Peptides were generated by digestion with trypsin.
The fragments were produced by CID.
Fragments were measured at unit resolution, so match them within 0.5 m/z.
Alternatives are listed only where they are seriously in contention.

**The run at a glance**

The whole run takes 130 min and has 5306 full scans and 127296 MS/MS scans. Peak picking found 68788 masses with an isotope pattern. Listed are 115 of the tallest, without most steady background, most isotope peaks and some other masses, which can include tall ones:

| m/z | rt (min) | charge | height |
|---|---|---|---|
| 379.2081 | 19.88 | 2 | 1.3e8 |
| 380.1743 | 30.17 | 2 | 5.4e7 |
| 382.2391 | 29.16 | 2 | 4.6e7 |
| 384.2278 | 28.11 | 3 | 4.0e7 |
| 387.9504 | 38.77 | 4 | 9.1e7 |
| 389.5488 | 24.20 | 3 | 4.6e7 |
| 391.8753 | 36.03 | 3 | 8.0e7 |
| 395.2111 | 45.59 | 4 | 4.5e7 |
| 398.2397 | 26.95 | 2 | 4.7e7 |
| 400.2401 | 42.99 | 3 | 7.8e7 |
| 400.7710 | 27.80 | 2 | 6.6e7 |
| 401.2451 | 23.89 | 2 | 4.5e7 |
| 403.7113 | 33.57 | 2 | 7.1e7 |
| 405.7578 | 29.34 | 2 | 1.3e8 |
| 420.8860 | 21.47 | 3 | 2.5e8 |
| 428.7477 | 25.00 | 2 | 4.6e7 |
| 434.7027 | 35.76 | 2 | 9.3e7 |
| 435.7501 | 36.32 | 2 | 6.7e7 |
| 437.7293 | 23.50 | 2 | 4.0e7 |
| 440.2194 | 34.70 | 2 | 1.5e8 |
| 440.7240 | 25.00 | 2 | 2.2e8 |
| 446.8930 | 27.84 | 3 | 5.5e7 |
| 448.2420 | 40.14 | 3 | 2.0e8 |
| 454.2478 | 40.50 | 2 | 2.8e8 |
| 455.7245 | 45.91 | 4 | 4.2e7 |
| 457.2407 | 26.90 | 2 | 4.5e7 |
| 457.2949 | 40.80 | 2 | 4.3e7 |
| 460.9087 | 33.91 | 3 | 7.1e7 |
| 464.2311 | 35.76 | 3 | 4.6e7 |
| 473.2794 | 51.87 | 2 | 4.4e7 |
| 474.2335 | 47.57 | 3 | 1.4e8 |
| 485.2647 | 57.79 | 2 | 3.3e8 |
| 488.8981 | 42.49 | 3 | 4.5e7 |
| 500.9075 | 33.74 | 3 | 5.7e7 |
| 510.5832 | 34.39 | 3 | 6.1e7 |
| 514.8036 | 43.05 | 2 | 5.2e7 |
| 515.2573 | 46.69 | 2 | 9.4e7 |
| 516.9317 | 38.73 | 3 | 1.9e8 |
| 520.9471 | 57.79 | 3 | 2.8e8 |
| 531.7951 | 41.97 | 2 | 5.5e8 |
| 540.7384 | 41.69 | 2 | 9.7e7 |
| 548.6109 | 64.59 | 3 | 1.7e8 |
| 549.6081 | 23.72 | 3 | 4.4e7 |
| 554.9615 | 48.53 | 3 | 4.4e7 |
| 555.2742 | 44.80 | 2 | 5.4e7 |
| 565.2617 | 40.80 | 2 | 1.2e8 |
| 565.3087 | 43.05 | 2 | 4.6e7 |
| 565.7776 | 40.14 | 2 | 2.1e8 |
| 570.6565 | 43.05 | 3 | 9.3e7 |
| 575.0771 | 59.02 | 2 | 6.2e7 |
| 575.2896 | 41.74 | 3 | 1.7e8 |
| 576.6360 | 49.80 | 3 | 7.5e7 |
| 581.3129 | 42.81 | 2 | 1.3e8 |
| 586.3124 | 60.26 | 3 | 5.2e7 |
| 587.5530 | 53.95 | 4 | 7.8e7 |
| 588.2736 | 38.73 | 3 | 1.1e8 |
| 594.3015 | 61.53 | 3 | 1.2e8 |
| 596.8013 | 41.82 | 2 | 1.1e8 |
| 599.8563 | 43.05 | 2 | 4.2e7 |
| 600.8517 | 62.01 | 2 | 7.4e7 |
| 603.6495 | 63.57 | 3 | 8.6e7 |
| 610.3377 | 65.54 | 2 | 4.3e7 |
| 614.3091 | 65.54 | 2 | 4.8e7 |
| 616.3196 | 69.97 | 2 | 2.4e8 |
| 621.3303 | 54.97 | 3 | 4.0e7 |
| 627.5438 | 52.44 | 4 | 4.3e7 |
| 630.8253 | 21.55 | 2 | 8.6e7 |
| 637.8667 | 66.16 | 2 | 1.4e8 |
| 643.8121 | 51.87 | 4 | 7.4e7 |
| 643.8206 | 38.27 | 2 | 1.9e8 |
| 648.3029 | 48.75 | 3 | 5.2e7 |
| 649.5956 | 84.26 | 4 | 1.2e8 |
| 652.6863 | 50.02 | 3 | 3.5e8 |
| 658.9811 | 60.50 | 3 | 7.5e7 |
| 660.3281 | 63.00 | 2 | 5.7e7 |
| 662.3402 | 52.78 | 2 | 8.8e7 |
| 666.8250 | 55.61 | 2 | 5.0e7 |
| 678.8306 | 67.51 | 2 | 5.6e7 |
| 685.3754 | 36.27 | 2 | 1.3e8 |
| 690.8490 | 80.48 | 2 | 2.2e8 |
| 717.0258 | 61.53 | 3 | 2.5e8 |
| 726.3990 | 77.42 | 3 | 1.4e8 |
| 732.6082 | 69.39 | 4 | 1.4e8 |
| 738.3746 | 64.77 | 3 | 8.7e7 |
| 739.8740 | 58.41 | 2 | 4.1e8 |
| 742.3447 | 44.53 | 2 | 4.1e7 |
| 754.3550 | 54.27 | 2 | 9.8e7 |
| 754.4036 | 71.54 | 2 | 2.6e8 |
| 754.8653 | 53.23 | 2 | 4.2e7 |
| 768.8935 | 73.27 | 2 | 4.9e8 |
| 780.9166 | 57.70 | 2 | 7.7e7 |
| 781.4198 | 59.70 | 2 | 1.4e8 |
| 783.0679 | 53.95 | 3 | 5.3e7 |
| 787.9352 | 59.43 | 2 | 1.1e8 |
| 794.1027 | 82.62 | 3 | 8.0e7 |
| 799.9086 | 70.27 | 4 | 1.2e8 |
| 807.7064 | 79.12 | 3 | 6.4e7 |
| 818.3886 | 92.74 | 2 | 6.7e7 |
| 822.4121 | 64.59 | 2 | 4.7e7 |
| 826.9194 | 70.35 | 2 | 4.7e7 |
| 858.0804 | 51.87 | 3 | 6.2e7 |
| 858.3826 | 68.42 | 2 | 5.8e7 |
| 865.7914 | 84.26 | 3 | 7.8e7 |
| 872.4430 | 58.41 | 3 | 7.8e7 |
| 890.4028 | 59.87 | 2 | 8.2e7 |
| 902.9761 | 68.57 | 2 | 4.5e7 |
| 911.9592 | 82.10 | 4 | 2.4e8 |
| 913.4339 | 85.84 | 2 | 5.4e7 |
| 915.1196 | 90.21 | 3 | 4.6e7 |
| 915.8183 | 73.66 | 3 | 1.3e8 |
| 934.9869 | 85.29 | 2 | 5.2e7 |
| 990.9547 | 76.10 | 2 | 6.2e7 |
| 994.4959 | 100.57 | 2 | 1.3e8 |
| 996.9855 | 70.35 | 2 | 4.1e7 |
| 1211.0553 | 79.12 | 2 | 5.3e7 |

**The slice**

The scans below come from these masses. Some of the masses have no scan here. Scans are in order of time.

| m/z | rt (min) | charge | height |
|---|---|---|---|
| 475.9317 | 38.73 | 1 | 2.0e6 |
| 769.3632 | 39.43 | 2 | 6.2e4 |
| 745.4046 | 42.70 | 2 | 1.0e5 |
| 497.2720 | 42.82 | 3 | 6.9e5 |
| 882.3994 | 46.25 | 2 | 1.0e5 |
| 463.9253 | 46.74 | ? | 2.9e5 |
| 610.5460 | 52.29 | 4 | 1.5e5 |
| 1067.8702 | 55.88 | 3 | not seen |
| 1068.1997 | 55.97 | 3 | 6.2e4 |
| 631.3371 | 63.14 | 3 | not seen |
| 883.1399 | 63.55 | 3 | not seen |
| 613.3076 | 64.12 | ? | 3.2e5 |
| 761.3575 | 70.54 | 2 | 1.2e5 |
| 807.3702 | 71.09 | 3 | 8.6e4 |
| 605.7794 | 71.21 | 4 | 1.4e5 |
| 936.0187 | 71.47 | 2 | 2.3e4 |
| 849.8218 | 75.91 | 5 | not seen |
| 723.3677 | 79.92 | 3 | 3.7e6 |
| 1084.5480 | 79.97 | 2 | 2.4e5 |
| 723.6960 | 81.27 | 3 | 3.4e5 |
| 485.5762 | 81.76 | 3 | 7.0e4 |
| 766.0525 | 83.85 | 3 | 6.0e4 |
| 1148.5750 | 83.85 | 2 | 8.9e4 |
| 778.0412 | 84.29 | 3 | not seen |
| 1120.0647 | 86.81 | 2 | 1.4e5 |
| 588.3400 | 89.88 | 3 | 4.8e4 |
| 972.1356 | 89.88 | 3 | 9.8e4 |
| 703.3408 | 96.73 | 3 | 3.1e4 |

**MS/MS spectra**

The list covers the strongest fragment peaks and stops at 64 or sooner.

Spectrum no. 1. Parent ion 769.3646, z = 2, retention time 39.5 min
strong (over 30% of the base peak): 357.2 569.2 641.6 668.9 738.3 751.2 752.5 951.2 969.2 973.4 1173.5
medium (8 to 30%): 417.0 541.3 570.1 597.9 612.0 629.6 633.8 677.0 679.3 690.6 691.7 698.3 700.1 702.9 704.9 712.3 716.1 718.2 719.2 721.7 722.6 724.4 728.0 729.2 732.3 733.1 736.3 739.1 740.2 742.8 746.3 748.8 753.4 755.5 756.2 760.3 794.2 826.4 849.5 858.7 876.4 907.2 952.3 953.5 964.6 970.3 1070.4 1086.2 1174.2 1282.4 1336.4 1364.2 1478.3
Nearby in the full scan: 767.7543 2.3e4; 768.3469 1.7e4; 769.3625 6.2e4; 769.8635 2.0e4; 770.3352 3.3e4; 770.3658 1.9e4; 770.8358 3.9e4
Possible identities:
  SNYSIM(ox)QEPPEVK [99%]
Identified fragments:
m/z 569.2: y5
m/z 698.3: y6
m/z 826.4: y7
m/z 973.4: y8
m/z 1086.2: y9
m/z 1173.5: y10
m/z 1336.4: y11
m/z 668.9: y11^2
m/z 712.3: b6
m/z 969.2: b8
m/z 951.2: b8-18
m/z 760.3: parent-18^2
m/z 570.1: y5 13C
m/z 970.3: b8 13C

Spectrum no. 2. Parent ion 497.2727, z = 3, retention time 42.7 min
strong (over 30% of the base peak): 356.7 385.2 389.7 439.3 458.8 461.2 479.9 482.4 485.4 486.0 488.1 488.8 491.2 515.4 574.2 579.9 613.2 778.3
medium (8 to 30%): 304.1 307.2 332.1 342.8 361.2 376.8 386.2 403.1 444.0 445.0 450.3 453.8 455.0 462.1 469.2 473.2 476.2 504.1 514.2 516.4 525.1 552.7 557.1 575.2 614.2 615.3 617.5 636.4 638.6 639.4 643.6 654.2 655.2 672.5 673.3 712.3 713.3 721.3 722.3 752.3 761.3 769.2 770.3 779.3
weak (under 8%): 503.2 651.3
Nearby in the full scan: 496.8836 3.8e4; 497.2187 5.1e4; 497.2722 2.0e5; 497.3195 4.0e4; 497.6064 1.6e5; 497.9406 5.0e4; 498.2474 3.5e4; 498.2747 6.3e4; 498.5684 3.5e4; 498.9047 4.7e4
Possible identities:
  KQQEVVGFLEANK [99%]
Identified fragments:
m/z 332.1: y3
m/z 461.2: y4
m/z 574.2: y5
m/z 721.3: y6
m/z 361.2: y6^2
m/z 778.3: y7
m/z 389.7: y7^2
m/z 439.3: y8^2
m/z 488.8: y9^2
m/z 617.5: y11^2
m/z 514.2: b4
m/z 613.2: b5
m/z 307.2: b5^2
m/z 712.3: b6
m/z 356.7: b6^2
m/z 769.2: b7
m/z 458.8: b8^2
m/z 515.4: b9^2
m/z 579.9: b10^2
m/z 615.3: b11^2
m/z 385.2: b7^2 or b3
m/z 672.5: b12^2 or y12-18^2
m/z 491.2: parent-18^3
m/z 462.1: y4 13C
m/z 575.2: y5 13C
m/z 614.2: b5 13C
m/z 713.3: b6 13C
m/z 722.3: y6 13C
m/z 779.3: y7 13C

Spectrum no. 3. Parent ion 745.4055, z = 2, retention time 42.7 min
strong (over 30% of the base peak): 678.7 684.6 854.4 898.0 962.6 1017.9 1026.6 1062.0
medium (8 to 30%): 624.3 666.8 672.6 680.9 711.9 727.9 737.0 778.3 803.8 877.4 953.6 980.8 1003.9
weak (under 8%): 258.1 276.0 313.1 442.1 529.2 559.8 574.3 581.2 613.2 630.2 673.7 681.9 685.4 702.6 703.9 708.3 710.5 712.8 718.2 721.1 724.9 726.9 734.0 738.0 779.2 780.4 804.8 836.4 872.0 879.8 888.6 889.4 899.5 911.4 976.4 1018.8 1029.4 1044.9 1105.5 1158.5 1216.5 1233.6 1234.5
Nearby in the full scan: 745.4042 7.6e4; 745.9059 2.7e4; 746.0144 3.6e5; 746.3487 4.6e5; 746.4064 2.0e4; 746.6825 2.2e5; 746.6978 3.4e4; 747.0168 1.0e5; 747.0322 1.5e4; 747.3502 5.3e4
Same neutral mass as scan 2, at another charge and at about the same time. The peaks in common include that scan's b5, y5 and y7.
Possible identities:
  KQQEVVGFLEANK [90%]
Identified fragments:
m/z 574.3: y5
m/z 778.3: y7
m/z 877.4: y8
m/z 976.4: y9
m/z 1105.5: y10
m/z 1233.6: y11
m/z 613.2: b5
m/z 1029.4: b9
m/z 1158.5: b10
m/z 1216.5: y11-17
m/z 899.5: b8-17
m/z 779.2: y7 13C
m/z 1234.5: y11 13C

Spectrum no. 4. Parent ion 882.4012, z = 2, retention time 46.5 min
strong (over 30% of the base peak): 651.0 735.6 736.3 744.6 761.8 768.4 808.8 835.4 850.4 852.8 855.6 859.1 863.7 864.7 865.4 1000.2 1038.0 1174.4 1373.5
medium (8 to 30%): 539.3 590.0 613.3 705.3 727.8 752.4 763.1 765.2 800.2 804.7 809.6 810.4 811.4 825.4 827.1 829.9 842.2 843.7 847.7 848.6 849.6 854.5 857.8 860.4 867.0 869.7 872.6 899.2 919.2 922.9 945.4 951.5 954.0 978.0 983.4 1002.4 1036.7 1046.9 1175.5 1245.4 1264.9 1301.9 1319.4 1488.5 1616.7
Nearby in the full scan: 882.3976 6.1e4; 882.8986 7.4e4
Possible identities:
  N(deam)IC(cam)YVITHGDAKDQE [90%]
Identified fragments:
m/z 590.0: y5
m/z 705.3: y6
m/z 899.2: y8
m/z 1000.2: y9
m/z 768.4: y13^2
m/z 651.0: b5
m/z 865.4: b7
m/z 1002.4: b8
m/z 1174.4: b10
m/z 1245.4: b11
m/z 1373.5: b12
m/z 1488.5: b13
m/z 1616.7: b14
m/z 808.8: b14^2
m/z 1175.5: b10 13C

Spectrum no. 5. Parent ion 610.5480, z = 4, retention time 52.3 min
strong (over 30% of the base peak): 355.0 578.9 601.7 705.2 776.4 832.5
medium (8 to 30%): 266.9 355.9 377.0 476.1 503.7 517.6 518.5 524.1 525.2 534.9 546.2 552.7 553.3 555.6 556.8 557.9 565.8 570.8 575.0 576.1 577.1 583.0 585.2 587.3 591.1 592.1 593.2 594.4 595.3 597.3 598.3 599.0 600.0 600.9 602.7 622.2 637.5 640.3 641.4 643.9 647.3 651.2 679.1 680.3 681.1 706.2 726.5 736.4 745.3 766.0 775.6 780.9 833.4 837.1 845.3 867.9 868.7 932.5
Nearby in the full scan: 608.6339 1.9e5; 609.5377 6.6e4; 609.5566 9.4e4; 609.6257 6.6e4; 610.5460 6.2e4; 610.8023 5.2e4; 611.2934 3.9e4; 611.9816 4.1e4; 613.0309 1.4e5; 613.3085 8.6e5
Possible identities:
  IQHELEEAEERADIAESQVN(deam)K [35%]
  LQHELEEAEERADIAESQVN(deam)K [35%]
  IQHELEEAEERADIAESQ(deam)VNK [20%]
Identified fragments, assuming the first:
m/z 576.1: y5
m/z 705.2: y6
m/z 745.3: y13^2
m/z 780.9: y14^2
m/z 845.3: y15^2
m/z 832.5: b14^2
m/z 867.9: b15^2
m/z 578.9: b15^3
m/z 932.5: b16^2
m/z 577.1: y5 13C
m/z 706.2: y6 13C

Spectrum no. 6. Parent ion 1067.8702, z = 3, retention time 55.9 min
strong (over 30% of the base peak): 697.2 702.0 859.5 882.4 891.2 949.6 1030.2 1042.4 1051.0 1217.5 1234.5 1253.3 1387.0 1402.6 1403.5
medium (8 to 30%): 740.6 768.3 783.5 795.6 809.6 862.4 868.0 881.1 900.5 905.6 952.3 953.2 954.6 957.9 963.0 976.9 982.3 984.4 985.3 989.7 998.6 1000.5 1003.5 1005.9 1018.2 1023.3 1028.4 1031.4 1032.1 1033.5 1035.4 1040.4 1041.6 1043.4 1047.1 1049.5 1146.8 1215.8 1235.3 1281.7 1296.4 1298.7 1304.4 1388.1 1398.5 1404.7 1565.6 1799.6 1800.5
Possible identities:
  FSASSTVSSHITVSSSAYPAPQQLAGPNPGQK [90%]
Identified fragments:
m/z 697.2: y7
m/z 768.3: y8
m/z 1234.5: y12
m/z 1402.6: y14
m/z 702.0: y14^2
m/z 862.4: y17^2
m/z 949.6: y19^2
m/z 1049.5: y21^2
m/z 1304.4: b13
m/z 1799.6: b18
m/z 900.5: b18^2
m/z 984.4: b20^2
m/z 1217.5: b24^2
m/z 1253.3: b25^2
m/z 1281.7: b26^2
m/z 1387.0: b28^2
m/z 891.2: b18-18^2
m/z 1565.6: y15 or b16
m/z 1235.3: y12 13C
m/z 1403.5: y14 13C
m/z 1800.5: b18 13C

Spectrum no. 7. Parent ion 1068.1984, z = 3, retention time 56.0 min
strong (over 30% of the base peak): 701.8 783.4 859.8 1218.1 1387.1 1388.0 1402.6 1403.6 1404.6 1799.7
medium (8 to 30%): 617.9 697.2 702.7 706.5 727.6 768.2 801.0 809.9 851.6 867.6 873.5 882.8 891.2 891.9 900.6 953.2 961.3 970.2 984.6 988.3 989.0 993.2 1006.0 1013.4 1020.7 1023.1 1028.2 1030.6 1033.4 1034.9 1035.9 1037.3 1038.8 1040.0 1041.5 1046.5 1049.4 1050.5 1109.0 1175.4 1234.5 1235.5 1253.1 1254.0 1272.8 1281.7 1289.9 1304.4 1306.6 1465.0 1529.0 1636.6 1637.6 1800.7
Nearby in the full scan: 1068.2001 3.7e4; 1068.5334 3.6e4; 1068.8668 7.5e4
Possible identities:
  FSASSTVSSHITVSSSAYPAPQQLAGPNPGQK at M+1 [90%]
Identified fragments:
m/z 697.2: y7
m/z 768.2: y8
m/z 1234.5: y12
m/z 617.9: y12^2
m/z 1402.6: y14
m/z 701.8: y14^2
m/z 1049.4: y21^2
m/z 1218.1: y24^2
m/z 1304.4: b13
m/z 1799.7: b18
m/z 900.6: b18^2
m/z 984.6: b20^2
m/z 1281.7: b26^2
m/z 1387.1: b28^2
m/z 783.4: b16^2 or y23^3
m/z 809.9: b17-18^2 or y16-18^2
m/z 1636.6: b17 or y16
m/z 1235.5: y12 13C
m/z 1403.6: y14 13C
m/z 1800.7: b18 13C

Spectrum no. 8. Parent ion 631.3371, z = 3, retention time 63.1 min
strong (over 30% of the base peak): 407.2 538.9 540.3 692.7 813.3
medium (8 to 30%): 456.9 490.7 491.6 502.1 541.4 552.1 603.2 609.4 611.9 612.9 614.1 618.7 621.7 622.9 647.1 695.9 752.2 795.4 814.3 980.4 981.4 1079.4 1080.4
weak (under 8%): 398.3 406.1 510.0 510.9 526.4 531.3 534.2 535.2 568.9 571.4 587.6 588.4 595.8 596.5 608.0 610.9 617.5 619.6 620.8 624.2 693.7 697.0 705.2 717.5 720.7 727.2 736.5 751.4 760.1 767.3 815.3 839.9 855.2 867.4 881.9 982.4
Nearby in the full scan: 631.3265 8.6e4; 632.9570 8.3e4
Possible identities:
  RSMLSEYIVPLTPETR [90%]
Identified fragments:
m/z 502.1: y4
m/z 603.2: y5
m/z 813.3: y7
m/z 407.2: y7^2
m/z 456.9: y8^2
m/z 867.4: b7
m/z 980.4: b8
m/z 490.7: b8^2
m/z 1079.4: b9
m/z 540.3: b9^2
m/z 695.9: b12^2
m/z 795.4: y7-18
m/z 814.3: y7 13C
m/z 981.4: b8 13C
m/z 1080.4: b9 13C

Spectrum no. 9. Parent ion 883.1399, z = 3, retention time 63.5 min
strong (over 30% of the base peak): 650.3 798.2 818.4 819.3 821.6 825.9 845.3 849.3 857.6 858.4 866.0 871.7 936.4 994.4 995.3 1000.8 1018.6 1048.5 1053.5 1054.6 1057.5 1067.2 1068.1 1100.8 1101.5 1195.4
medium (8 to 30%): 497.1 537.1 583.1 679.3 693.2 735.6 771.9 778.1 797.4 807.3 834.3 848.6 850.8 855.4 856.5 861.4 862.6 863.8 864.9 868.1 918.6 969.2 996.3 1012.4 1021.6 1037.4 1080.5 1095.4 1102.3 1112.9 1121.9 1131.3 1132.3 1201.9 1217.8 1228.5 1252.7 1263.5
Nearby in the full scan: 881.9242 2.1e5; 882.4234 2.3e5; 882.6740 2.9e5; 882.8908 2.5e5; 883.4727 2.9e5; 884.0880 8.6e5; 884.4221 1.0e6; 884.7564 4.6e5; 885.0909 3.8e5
Possible identities:
  EQKEPVMAVPGDLAEPVPSLDLGKK [90%]
Identified fragments:
m/z 857.6: y8
m/z 1053.5: y10
m/z 818.4: y16^2
m/z 868.1: y17^2
m/z 969.2: y19^2
m/z 1018.6: y20^2
m/z 1067.2: y21^2
m/z 1012.4: b9
m/z 798.2: b15^2
m/z 858.4: y8 13C
m/z 1054.6: y10 13C

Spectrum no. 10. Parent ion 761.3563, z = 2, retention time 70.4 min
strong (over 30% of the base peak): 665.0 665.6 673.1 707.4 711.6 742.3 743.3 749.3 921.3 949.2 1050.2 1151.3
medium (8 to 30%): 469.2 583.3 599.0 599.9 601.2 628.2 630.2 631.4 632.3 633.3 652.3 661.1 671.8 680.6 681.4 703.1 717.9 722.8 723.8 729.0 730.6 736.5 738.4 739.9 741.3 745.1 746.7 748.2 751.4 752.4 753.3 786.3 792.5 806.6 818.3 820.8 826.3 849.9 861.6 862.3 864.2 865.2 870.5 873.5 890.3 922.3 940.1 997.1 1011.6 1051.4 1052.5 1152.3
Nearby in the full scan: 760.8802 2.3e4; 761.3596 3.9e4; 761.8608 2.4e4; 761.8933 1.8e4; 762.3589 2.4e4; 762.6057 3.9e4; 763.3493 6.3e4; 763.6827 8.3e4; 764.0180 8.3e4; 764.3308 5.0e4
Possible identities:
  VTGLTEGCEYFFR [99%]
Identified fragments:
m/z 469.2: y3
m/z 632.3: y4
m/z 864.2: y6
m/z 921.3: y7
m/z 1050.2: y8
m/z 1151.3: y9
m/z 711.6: y12^2
m/z 601.2: b6
m/z 890.3: b9
m/z 922.3: y7 13C
m/z 1051.4: y8 13C
m/z 1152.3: y9 13C

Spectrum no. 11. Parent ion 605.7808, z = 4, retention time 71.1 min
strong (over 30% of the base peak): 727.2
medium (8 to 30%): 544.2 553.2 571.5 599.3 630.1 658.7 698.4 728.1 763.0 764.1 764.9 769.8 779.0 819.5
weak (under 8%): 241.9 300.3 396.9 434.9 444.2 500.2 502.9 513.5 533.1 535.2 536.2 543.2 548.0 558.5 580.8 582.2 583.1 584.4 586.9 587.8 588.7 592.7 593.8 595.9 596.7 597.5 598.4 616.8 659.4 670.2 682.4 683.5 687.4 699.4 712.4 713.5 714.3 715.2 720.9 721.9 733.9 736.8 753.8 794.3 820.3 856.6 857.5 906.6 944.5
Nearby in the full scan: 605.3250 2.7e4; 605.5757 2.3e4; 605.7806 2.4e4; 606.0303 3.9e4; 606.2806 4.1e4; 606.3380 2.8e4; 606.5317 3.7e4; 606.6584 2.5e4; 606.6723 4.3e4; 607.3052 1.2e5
Possible identities:
  LQMC(cam)HLLEYFC(cam)DQELQHR [99%]
Identified fragments:
m/z 553.2: y4
m/z 682.4: y5
m/z 698.4: y10^2
m/z 763.0: y11^2
m/z 819.5: y12^2
m/z 944.5: y14^2
m/z 630.1: y14^3
m/z 727.2: y16^3
m/z 769.8: y17^3
m/z 533.1: b4
m/z 670.2: b5

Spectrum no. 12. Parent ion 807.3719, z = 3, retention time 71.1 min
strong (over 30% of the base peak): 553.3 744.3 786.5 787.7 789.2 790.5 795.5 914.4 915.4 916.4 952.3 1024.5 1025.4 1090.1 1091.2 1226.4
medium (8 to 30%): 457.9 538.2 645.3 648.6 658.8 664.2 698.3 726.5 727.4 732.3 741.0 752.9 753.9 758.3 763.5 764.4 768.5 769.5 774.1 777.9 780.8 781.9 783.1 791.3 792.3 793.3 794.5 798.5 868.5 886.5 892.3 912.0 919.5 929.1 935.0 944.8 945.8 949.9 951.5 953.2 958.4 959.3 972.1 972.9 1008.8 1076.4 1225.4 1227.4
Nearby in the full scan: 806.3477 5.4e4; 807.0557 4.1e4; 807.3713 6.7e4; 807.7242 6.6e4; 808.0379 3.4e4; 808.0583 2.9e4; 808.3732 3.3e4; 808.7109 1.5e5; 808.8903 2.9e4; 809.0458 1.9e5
Same neutral mass as scan 11, at another charge and at about the same time. Recurring here: scan 11's y4, y10^2 and y14^2.
Possible identities:
  LQMC(cam)HLLEYFC(cam)DQELQHR [90%]
Identified fragments:
m/z 553.3: y4
m/z 698.3: y10^2
m/z 944.8: y14^2
m/z 1024.5: y15^2
m/z 1090.1: y16^2
m/z 783.1: b6
m/z 664.2: y5-18

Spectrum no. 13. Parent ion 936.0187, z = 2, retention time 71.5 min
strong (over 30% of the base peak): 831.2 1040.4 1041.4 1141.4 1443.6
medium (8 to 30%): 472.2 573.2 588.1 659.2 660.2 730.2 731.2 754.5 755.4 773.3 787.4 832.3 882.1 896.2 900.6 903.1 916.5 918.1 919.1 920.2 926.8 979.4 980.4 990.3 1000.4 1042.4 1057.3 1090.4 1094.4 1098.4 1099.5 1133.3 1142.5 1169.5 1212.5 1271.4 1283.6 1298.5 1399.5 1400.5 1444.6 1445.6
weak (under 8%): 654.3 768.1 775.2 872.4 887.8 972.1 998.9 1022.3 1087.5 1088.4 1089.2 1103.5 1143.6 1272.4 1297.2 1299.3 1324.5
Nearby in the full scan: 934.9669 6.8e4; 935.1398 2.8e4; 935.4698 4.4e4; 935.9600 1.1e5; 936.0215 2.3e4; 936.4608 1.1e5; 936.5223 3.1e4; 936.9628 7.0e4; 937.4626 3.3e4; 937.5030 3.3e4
Possible identities:
  KLSVPQDLMIEELSLR [90%]
Identified fragments:
m/z 990.3: y8
m/z 1103.5: y9
m/z 1443.6: y12
m/z 1444.6: y12 13C

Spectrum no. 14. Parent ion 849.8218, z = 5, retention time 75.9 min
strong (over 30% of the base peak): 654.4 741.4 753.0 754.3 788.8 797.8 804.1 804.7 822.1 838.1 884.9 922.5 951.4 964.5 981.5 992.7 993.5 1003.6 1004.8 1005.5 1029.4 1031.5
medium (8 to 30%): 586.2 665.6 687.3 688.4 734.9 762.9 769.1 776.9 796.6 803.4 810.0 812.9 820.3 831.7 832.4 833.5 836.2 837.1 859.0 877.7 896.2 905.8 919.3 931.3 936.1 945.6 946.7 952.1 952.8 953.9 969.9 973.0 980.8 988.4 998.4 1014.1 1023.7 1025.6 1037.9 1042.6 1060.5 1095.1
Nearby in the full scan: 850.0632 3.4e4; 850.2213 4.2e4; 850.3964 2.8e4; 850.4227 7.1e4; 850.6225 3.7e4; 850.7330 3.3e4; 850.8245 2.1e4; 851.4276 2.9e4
Possible identities:
  MFIIDKVDGDVC(cam)SLNEFSITGSTYAPEGEVLKN(deam)DKPVR [40%]
  another sequence or form [60%]
Identified fragments:
m/z 1031.5: y19^2
m/z 804.1: y22^3
m/z 884.9: y24^3
m/z 992.7: b17^2

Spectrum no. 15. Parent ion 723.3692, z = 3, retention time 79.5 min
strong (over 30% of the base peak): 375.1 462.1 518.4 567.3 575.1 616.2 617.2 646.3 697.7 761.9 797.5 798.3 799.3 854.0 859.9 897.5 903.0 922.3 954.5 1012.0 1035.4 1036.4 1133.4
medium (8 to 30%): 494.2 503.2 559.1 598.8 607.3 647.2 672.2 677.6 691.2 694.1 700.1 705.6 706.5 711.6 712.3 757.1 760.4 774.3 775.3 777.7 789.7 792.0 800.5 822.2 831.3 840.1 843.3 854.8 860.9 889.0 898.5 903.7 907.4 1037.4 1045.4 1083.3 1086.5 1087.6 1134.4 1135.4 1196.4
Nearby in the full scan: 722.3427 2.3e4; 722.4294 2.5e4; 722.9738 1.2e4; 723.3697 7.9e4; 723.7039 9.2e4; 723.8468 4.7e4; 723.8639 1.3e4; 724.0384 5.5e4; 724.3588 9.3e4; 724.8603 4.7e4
Possible identities:
  KIEFEQFLPMMQAISNNK [99%]
Identified fragments:
m/z 375.1: y3
m/z 462.1: y4
m/z 575.1: y5
m/z 646.3: y6
m/z 774.3: y7
m/z 1133.4: y10
m/z 567.3: y10^2
m/z 922.3: b7
m/z 1035.4: b8
m/z 761.9: b12^2
m/z 797.5: b13^2
m/z 854.0: b14^2
m/z 897.5: b15^2
m/z 954.5: b16^2
m/z 697.7: b11^2 or y12^2
m/z 1134.4: y10 13C

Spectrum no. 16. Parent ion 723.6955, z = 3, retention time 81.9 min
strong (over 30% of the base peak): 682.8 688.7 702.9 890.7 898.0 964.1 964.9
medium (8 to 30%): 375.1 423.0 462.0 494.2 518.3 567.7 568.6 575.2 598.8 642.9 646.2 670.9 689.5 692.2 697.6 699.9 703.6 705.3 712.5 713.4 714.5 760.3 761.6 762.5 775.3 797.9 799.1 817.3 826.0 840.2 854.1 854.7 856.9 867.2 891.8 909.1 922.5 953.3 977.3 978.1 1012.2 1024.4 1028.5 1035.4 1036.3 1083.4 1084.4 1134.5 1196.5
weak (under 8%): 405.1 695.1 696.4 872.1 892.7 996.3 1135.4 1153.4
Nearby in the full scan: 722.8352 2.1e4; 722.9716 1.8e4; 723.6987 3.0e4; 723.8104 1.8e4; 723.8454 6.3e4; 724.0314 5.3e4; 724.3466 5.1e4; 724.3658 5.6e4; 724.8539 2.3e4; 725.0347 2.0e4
Against scan 15, the neutral mass is about 0.98 Da heavier. Shared peaks include scan 15's b7, b8, b13^2, b15^2, y3, y5, y6 and y10^2.
Possible identities:
  KIEFEQFLPMMQ(deam)AISNNK [90%]
Identified fragments:
m/z 375.1: y3
m/z 575.2: y5
m/z 646.2: y6
m/z 1134.5: y10
m/z 567.7: y10^2
m/z 964.1: y16^2
m/z 518.3: b4
m/z 922.5: b7
m/z 1035.4: b8
m/z 797.9: b13^2
m/z 854.7: b14^2
m/z 898.0: b15^2
m/z 462.0: y4 or b7^2
m/z 775.3: y7 or b6
m/z 1012.2: b17^2 or y17-18^2
m/z 1135.4: y10 13C

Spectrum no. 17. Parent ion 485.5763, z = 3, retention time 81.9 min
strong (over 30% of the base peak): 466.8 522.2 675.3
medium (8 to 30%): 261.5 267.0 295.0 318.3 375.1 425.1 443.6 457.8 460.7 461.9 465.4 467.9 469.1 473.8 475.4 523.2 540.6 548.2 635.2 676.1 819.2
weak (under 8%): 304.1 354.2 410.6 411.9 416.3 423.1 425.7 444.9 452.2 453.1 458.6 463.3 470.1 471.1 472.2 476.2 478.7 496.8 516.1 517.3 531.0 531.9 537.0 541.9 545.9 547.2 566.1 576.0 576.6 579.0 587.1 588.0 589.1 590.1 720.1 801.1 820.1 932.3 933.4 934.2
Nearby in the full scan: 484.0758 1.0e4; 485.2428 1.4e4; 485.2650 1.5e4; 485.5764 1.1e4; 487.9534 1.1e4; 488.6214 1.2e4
Possible identities:
  EFWAADVIFAER at M+1 [90%]
  MEVYLPSLPM(ox)MK [5%]
The fragments do not clearly separate these candidates.
Identified fragments, assuming the first:
m/z 304.1: y2
m/z 375.1: y3
m/z 522.2: y4
m/z 261.5: y4^2
m/z 635.2: y5
m/z 318.3: y5^2
m/z 425.1: y7^2
m/z 460.7: y8^2
m/z 720.1: b6
m/z 819.2: b7
m/z 932.3: b8
m/z 466.8: b8^2
m/z 540.6: b9^2
m/z 587.1: b5-18
m/z 457.8: b8-18^2
m/z 523.2: y4 13C

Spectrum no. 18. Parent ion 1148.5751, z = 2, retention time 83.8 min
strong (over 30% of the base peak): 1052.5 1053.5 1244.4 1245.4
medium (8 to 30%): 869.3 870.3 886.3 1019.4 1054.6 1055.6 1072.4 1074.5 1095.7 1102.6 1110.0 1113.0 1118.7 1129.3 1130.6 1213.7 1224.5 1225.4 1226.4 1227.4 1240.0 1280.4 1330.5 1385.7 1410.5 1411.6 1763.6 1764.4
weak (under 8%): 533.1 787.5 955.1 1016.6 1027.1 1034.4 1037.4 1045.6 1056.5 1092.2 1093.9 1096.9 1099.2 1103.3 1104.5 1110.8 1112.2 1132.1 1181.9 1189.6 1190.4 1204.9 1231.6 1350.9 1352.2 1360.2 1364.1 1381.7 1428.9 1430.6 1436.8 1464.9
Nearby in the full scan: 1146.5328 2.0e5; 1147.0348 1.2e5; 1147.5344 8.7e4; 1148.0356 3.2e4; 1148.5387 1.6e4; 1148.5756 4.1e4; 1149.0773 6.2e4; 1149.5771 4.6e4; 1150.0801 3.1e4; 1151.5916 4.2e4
Possible identities:
  ALNLTC(cam)NVWGDPPPEVSWLK [90%]
Identified fragments:
m/z 533.1: y4
m/z 1052.5: y9
m/z 1224.5: y11
m/z 1410.5: y12
m/z 1113.0: y19^2
m/z 886.3: b8
m/z 1072.4: b9
m/z 1129.3: b10
m/z 1244.4: b11
m/z 1763.6: b16
m/z 1034.4: y9-18
m/z 869.3: b8-17
m/z 1226.4: b11-18
m/z 870.3: b8-17 13C
m/z 1053.5: y9 13C
m/z 1225.4: y11 13C
m/z 1245.4: b11 13C
m/z 1411.6: y12 13C
m/z 1764.4: b16 13C

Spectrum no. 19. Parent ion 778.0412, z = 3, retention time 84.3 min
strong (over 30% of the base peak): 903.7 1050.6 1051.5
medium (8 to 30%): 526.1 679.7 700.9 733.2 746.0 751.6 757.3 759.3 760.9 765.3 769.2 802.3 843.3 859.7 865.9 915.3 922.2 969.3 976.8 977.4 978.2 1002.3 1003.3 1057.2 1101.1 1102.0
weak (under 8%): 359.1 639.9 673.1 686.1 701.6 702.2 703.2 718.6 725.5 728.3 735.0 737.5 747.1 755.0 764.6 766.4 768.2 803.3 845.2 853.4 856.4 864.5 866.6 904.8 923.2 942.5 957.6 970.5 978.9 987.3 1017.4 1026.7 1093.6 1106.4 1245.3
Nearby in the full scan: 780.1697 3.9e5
Possible identities:
  MTFFSDGELVFKDIVEDPDK [99%]
Identified fragments:
m/z 359.1: y3
m/z 802.3: y14^2
m/z 903.7: y16^2
m/z 977.4: y17^2
m/z 1050.6: y18^2
m/z 1101.1: y19^2
m/z 915.3: b8
m/z 759.3: b13^2
m/z 865.9: b15^2
m/z 1093.6: b19^2

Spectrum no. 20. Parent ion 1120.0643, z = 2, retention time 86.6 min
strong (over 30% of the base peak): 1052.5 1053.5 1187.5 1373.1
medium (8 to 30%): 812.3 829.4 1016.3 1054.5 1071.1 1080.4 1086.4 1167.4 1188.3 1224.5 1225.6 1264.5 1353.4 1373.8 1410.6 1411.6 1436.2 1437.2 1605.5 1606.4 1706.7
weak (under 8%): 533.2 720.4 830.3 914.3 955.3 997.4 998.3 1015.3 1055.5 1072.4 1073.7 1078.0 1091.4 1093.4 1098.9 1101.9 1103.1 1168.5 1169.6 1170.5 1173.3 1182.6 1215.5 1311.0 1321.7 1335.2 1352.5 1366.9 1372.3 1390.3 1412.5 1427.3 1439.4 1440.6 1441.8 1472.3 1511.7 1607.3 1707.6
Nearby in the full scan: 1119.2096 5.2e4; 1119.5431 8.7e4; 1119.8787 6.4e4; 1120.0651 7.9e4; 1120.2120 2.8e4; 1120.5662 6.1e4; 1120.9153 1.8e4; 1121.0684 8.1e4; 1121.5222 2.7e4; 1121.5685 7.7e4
Relative to scan 18, this peptide measures about 57.02 Da lighter. The peaks in common include scan 18's y4, y9, y11 and y12. Shifted by that mass: scan 18's b8 to 829.4, b9 to 1015.3, b10 to 1072.4, b11 to 1187.5, b16 to 1706.7.
Possible identities:
  ALNLTCNVWGDPPPEVSWLK [90%]
Identified fragments:
m/z 533.2: y4
m/z 955.3: y8
m/z 1052.5: y9
m/z 1167.4: y10
m/z 1224.5: y11
m/z 1410.6: y12
m/z 914.3: y16^2
m/z 829.4: b8
m/z 1015.3: b9
m/z 1072.4: b10
m/z 1187.5: b11
m/z 1706.7: b16
m/z 812.3: b8-17
m/z 997.4: b9-18
m/z 998.3: b9-17
m/z 830.3: b8 13C
m/z 1053.5: y9 13C
m/z 1168.5: y10 13C
m/z 1188.3: b11 13C
m/z 1225.6: y11 13C
m/z 1411.6: y12 13C
m/z 1707.6: b16 13C

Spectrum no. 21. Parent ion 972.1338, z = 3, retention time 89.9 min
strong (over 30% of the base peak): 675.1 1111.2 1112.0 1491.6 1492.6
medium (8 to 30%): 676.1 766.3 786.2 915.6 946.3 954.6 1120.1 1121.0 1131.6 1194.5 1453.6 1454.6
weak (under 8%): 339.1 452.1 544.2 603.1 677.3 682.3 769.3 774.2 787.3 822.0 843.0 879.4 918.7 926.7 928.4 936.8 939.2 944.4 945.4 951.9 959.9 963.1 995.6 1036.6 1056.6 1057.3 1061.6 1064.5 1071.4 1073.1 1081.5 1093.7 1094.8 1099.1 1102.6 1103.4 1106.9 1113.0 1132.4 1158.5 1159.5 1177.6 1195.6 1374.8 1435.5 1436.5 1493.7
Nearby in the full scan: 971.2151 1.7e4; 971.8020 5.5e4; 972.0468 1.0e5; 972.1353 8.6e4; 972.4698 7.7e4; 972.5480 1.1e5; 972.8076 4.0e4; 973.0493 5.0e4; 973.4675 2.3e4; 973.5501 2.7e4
Possible identities:
  GWVSENIPVVITTEPTEDATVPESDDL at M+1 [55%]
  another sequence or form [45%]
Identified fragments:
m/z 675.1: y6
m/z 774.2: y7
m/z 946.3: y9
m/z 786.2: b7
m/z 1081.5: b10
m/z 1194.5: b11
m/z 1120.1: b21^2
m/z 928.4: y9-18
m/z 769.3: b7-17
m/z 1177.6: b11-17
m/z 1111.2: b21-18^2
m/z 676.1: y6 13C
m/z 787.3: b7 13C
m/z 1195.6: b11 13C

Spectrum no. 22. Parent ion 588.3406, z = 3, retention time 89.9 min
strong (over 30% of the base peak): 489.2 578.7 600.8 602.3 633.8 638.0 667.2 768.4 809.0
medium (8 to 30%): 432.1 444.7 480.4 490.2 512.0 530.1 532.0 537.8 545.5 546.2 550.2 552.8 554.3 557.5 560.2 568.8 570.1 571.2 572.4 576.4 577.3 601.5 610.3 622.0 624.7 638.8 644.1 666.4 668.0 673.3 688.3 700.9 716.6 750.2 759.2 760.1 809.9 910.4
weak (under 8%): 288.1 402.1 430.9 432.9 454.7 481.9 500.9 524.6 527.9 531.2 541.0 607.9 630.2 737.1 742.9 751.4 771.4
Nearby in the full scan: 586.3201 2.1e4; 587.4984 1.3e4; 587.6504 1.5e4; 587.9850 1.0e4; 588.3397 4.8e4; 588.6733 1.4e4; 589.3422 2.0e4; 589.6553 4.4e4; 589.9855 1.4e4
Possible identities:
  HLPWALVAAMLAGSVVK [99%]
Identified fragments:
m/z 432.1: y4
m/z 489.2: y5
m/z 560.2: y6
m/z 673.3: y7
m/z 444.7: b8^2
m/z 480.4: b9^2
m/z 602.3: b11^2
m/z 638.0: b12^2
m/z 666.4: b13^2
m/z 759.2: b15^2
m/z 809.0: b16^2
m/z 700.9: b14-18^2
m/z 432.9: y4 13C
m/z 490.2: y5 13C

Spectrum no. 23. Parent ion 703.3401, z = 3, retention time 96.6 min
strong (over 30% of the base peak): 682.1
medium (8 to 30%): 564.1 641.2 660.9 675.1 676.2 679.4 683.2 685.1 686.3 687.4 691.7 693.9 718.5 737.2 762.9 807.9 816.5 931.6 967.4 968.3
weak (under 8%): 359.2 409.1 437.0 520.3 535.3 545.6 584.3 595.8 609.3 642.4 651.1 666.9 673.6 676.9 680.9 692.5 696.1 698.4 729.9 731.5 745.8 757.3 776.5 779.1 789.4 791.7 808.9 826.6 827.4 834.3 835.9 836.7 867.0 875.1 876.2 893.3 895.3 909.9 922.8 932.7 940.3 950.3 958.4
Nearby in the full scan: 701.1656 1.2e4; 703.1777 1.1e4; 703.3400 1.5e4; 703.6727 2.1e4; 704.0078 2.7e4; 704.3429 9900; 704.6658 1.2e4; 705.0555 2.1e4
Possible identities:
  (pyro)-QPDLFKDIVNM(ox)LMHHDR [75%]
  (pyro)-QPDLFKDIVNMLM(ox)HHDR [20%]
Positional isomers that this scan does not fully resolve.
Identified fragments, assuming the first:
m/z 564.1: y4
m/z 535.3: y8^2
m/z 641.2: y10^2
m/z 762.9: y12^2
m/z 584.3: b5
m/z 827.4: b7
m/z 967.4: b16^2

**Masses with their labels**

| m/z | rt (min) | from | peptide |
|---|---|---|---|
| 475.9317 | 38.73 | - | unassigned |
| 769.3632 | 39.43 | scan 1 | SNYSIM(ox)QEPPEVK |
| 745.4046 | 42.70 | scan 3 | KQQEVVGFLEANK |
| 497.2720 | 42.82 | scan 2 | KQQEVVGFLEANK |
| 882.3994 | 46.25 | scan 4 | N(deam)IC(cam)YVITHGDAKDQE |
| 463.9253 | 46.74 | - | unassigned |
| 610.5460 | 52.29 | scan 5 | IQHELEEAEERADIAESQVN(deam)K (site uncertain) |
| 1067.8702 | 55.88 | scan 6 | FSASSTVSSHITVSSSAYPAPQQLAGPNPGQK |
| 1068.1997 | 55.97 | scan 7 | FSASSTVSSHITVSSSAYPAPQQLAGPNPGQK at M+1 |
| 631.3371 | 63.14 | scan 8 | RSMLSEYIVPLTPETR |
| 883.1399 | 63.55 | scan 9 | EQKEPVMAVPGDLAEPVPSLDLGKK |
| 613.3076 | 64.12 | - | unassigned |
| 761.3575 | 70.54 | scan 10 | VTGLTEGCEYFFR |
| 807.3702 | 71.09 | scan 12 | LQMC(cam)HLLEYFC(cam)DQELQHR |
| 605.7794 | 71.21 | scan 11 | LQMC(cam)HLLEYFC(cam)DQELQHR |
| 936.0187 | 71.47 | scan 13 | KLSVPQDLMIEELSLR |
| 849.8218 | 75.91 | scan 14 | MFIIDKVDGDVC(cam)SLNEFSITGSTYAPEGEVLKN(deam)DKPVR (only a guess) |
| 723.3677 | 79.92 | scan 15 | KIEFEQFLPMMQAISNNK |
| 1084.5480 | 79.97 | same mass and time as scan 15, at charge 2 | KIEFEQFLPMMQAISNNK |
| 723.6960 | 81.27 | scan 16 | KIEFEQFLPMMQ(deam)AISNNK |
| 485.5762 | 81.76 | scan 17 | EFWAADVIFAER at M+1 |
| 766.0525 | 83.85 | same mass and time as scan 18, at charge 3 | ALNLTC(cam)NVWGDPPPEVSWLK |
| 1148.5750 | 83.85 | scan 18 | ALNLTC(cam)NVWGDPPPEVSWLK |
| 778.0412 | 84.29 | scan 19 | MTFFSDGELVFKDIVEDPDK |
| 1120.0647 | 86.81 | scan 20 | ALNLTCNVWGDPPPEVSWLK |
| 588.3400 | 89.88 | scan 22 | HLPWALVAAMLAGSVVK |
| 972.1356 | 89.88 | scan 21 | GWVSENIPVVITTEPTEDATVPESDDL at M+1 (uncertain) |
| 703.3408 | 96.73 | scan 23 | (pyro)-QPDLFKDIVNM(ox)LMHHDR (site uncertain) |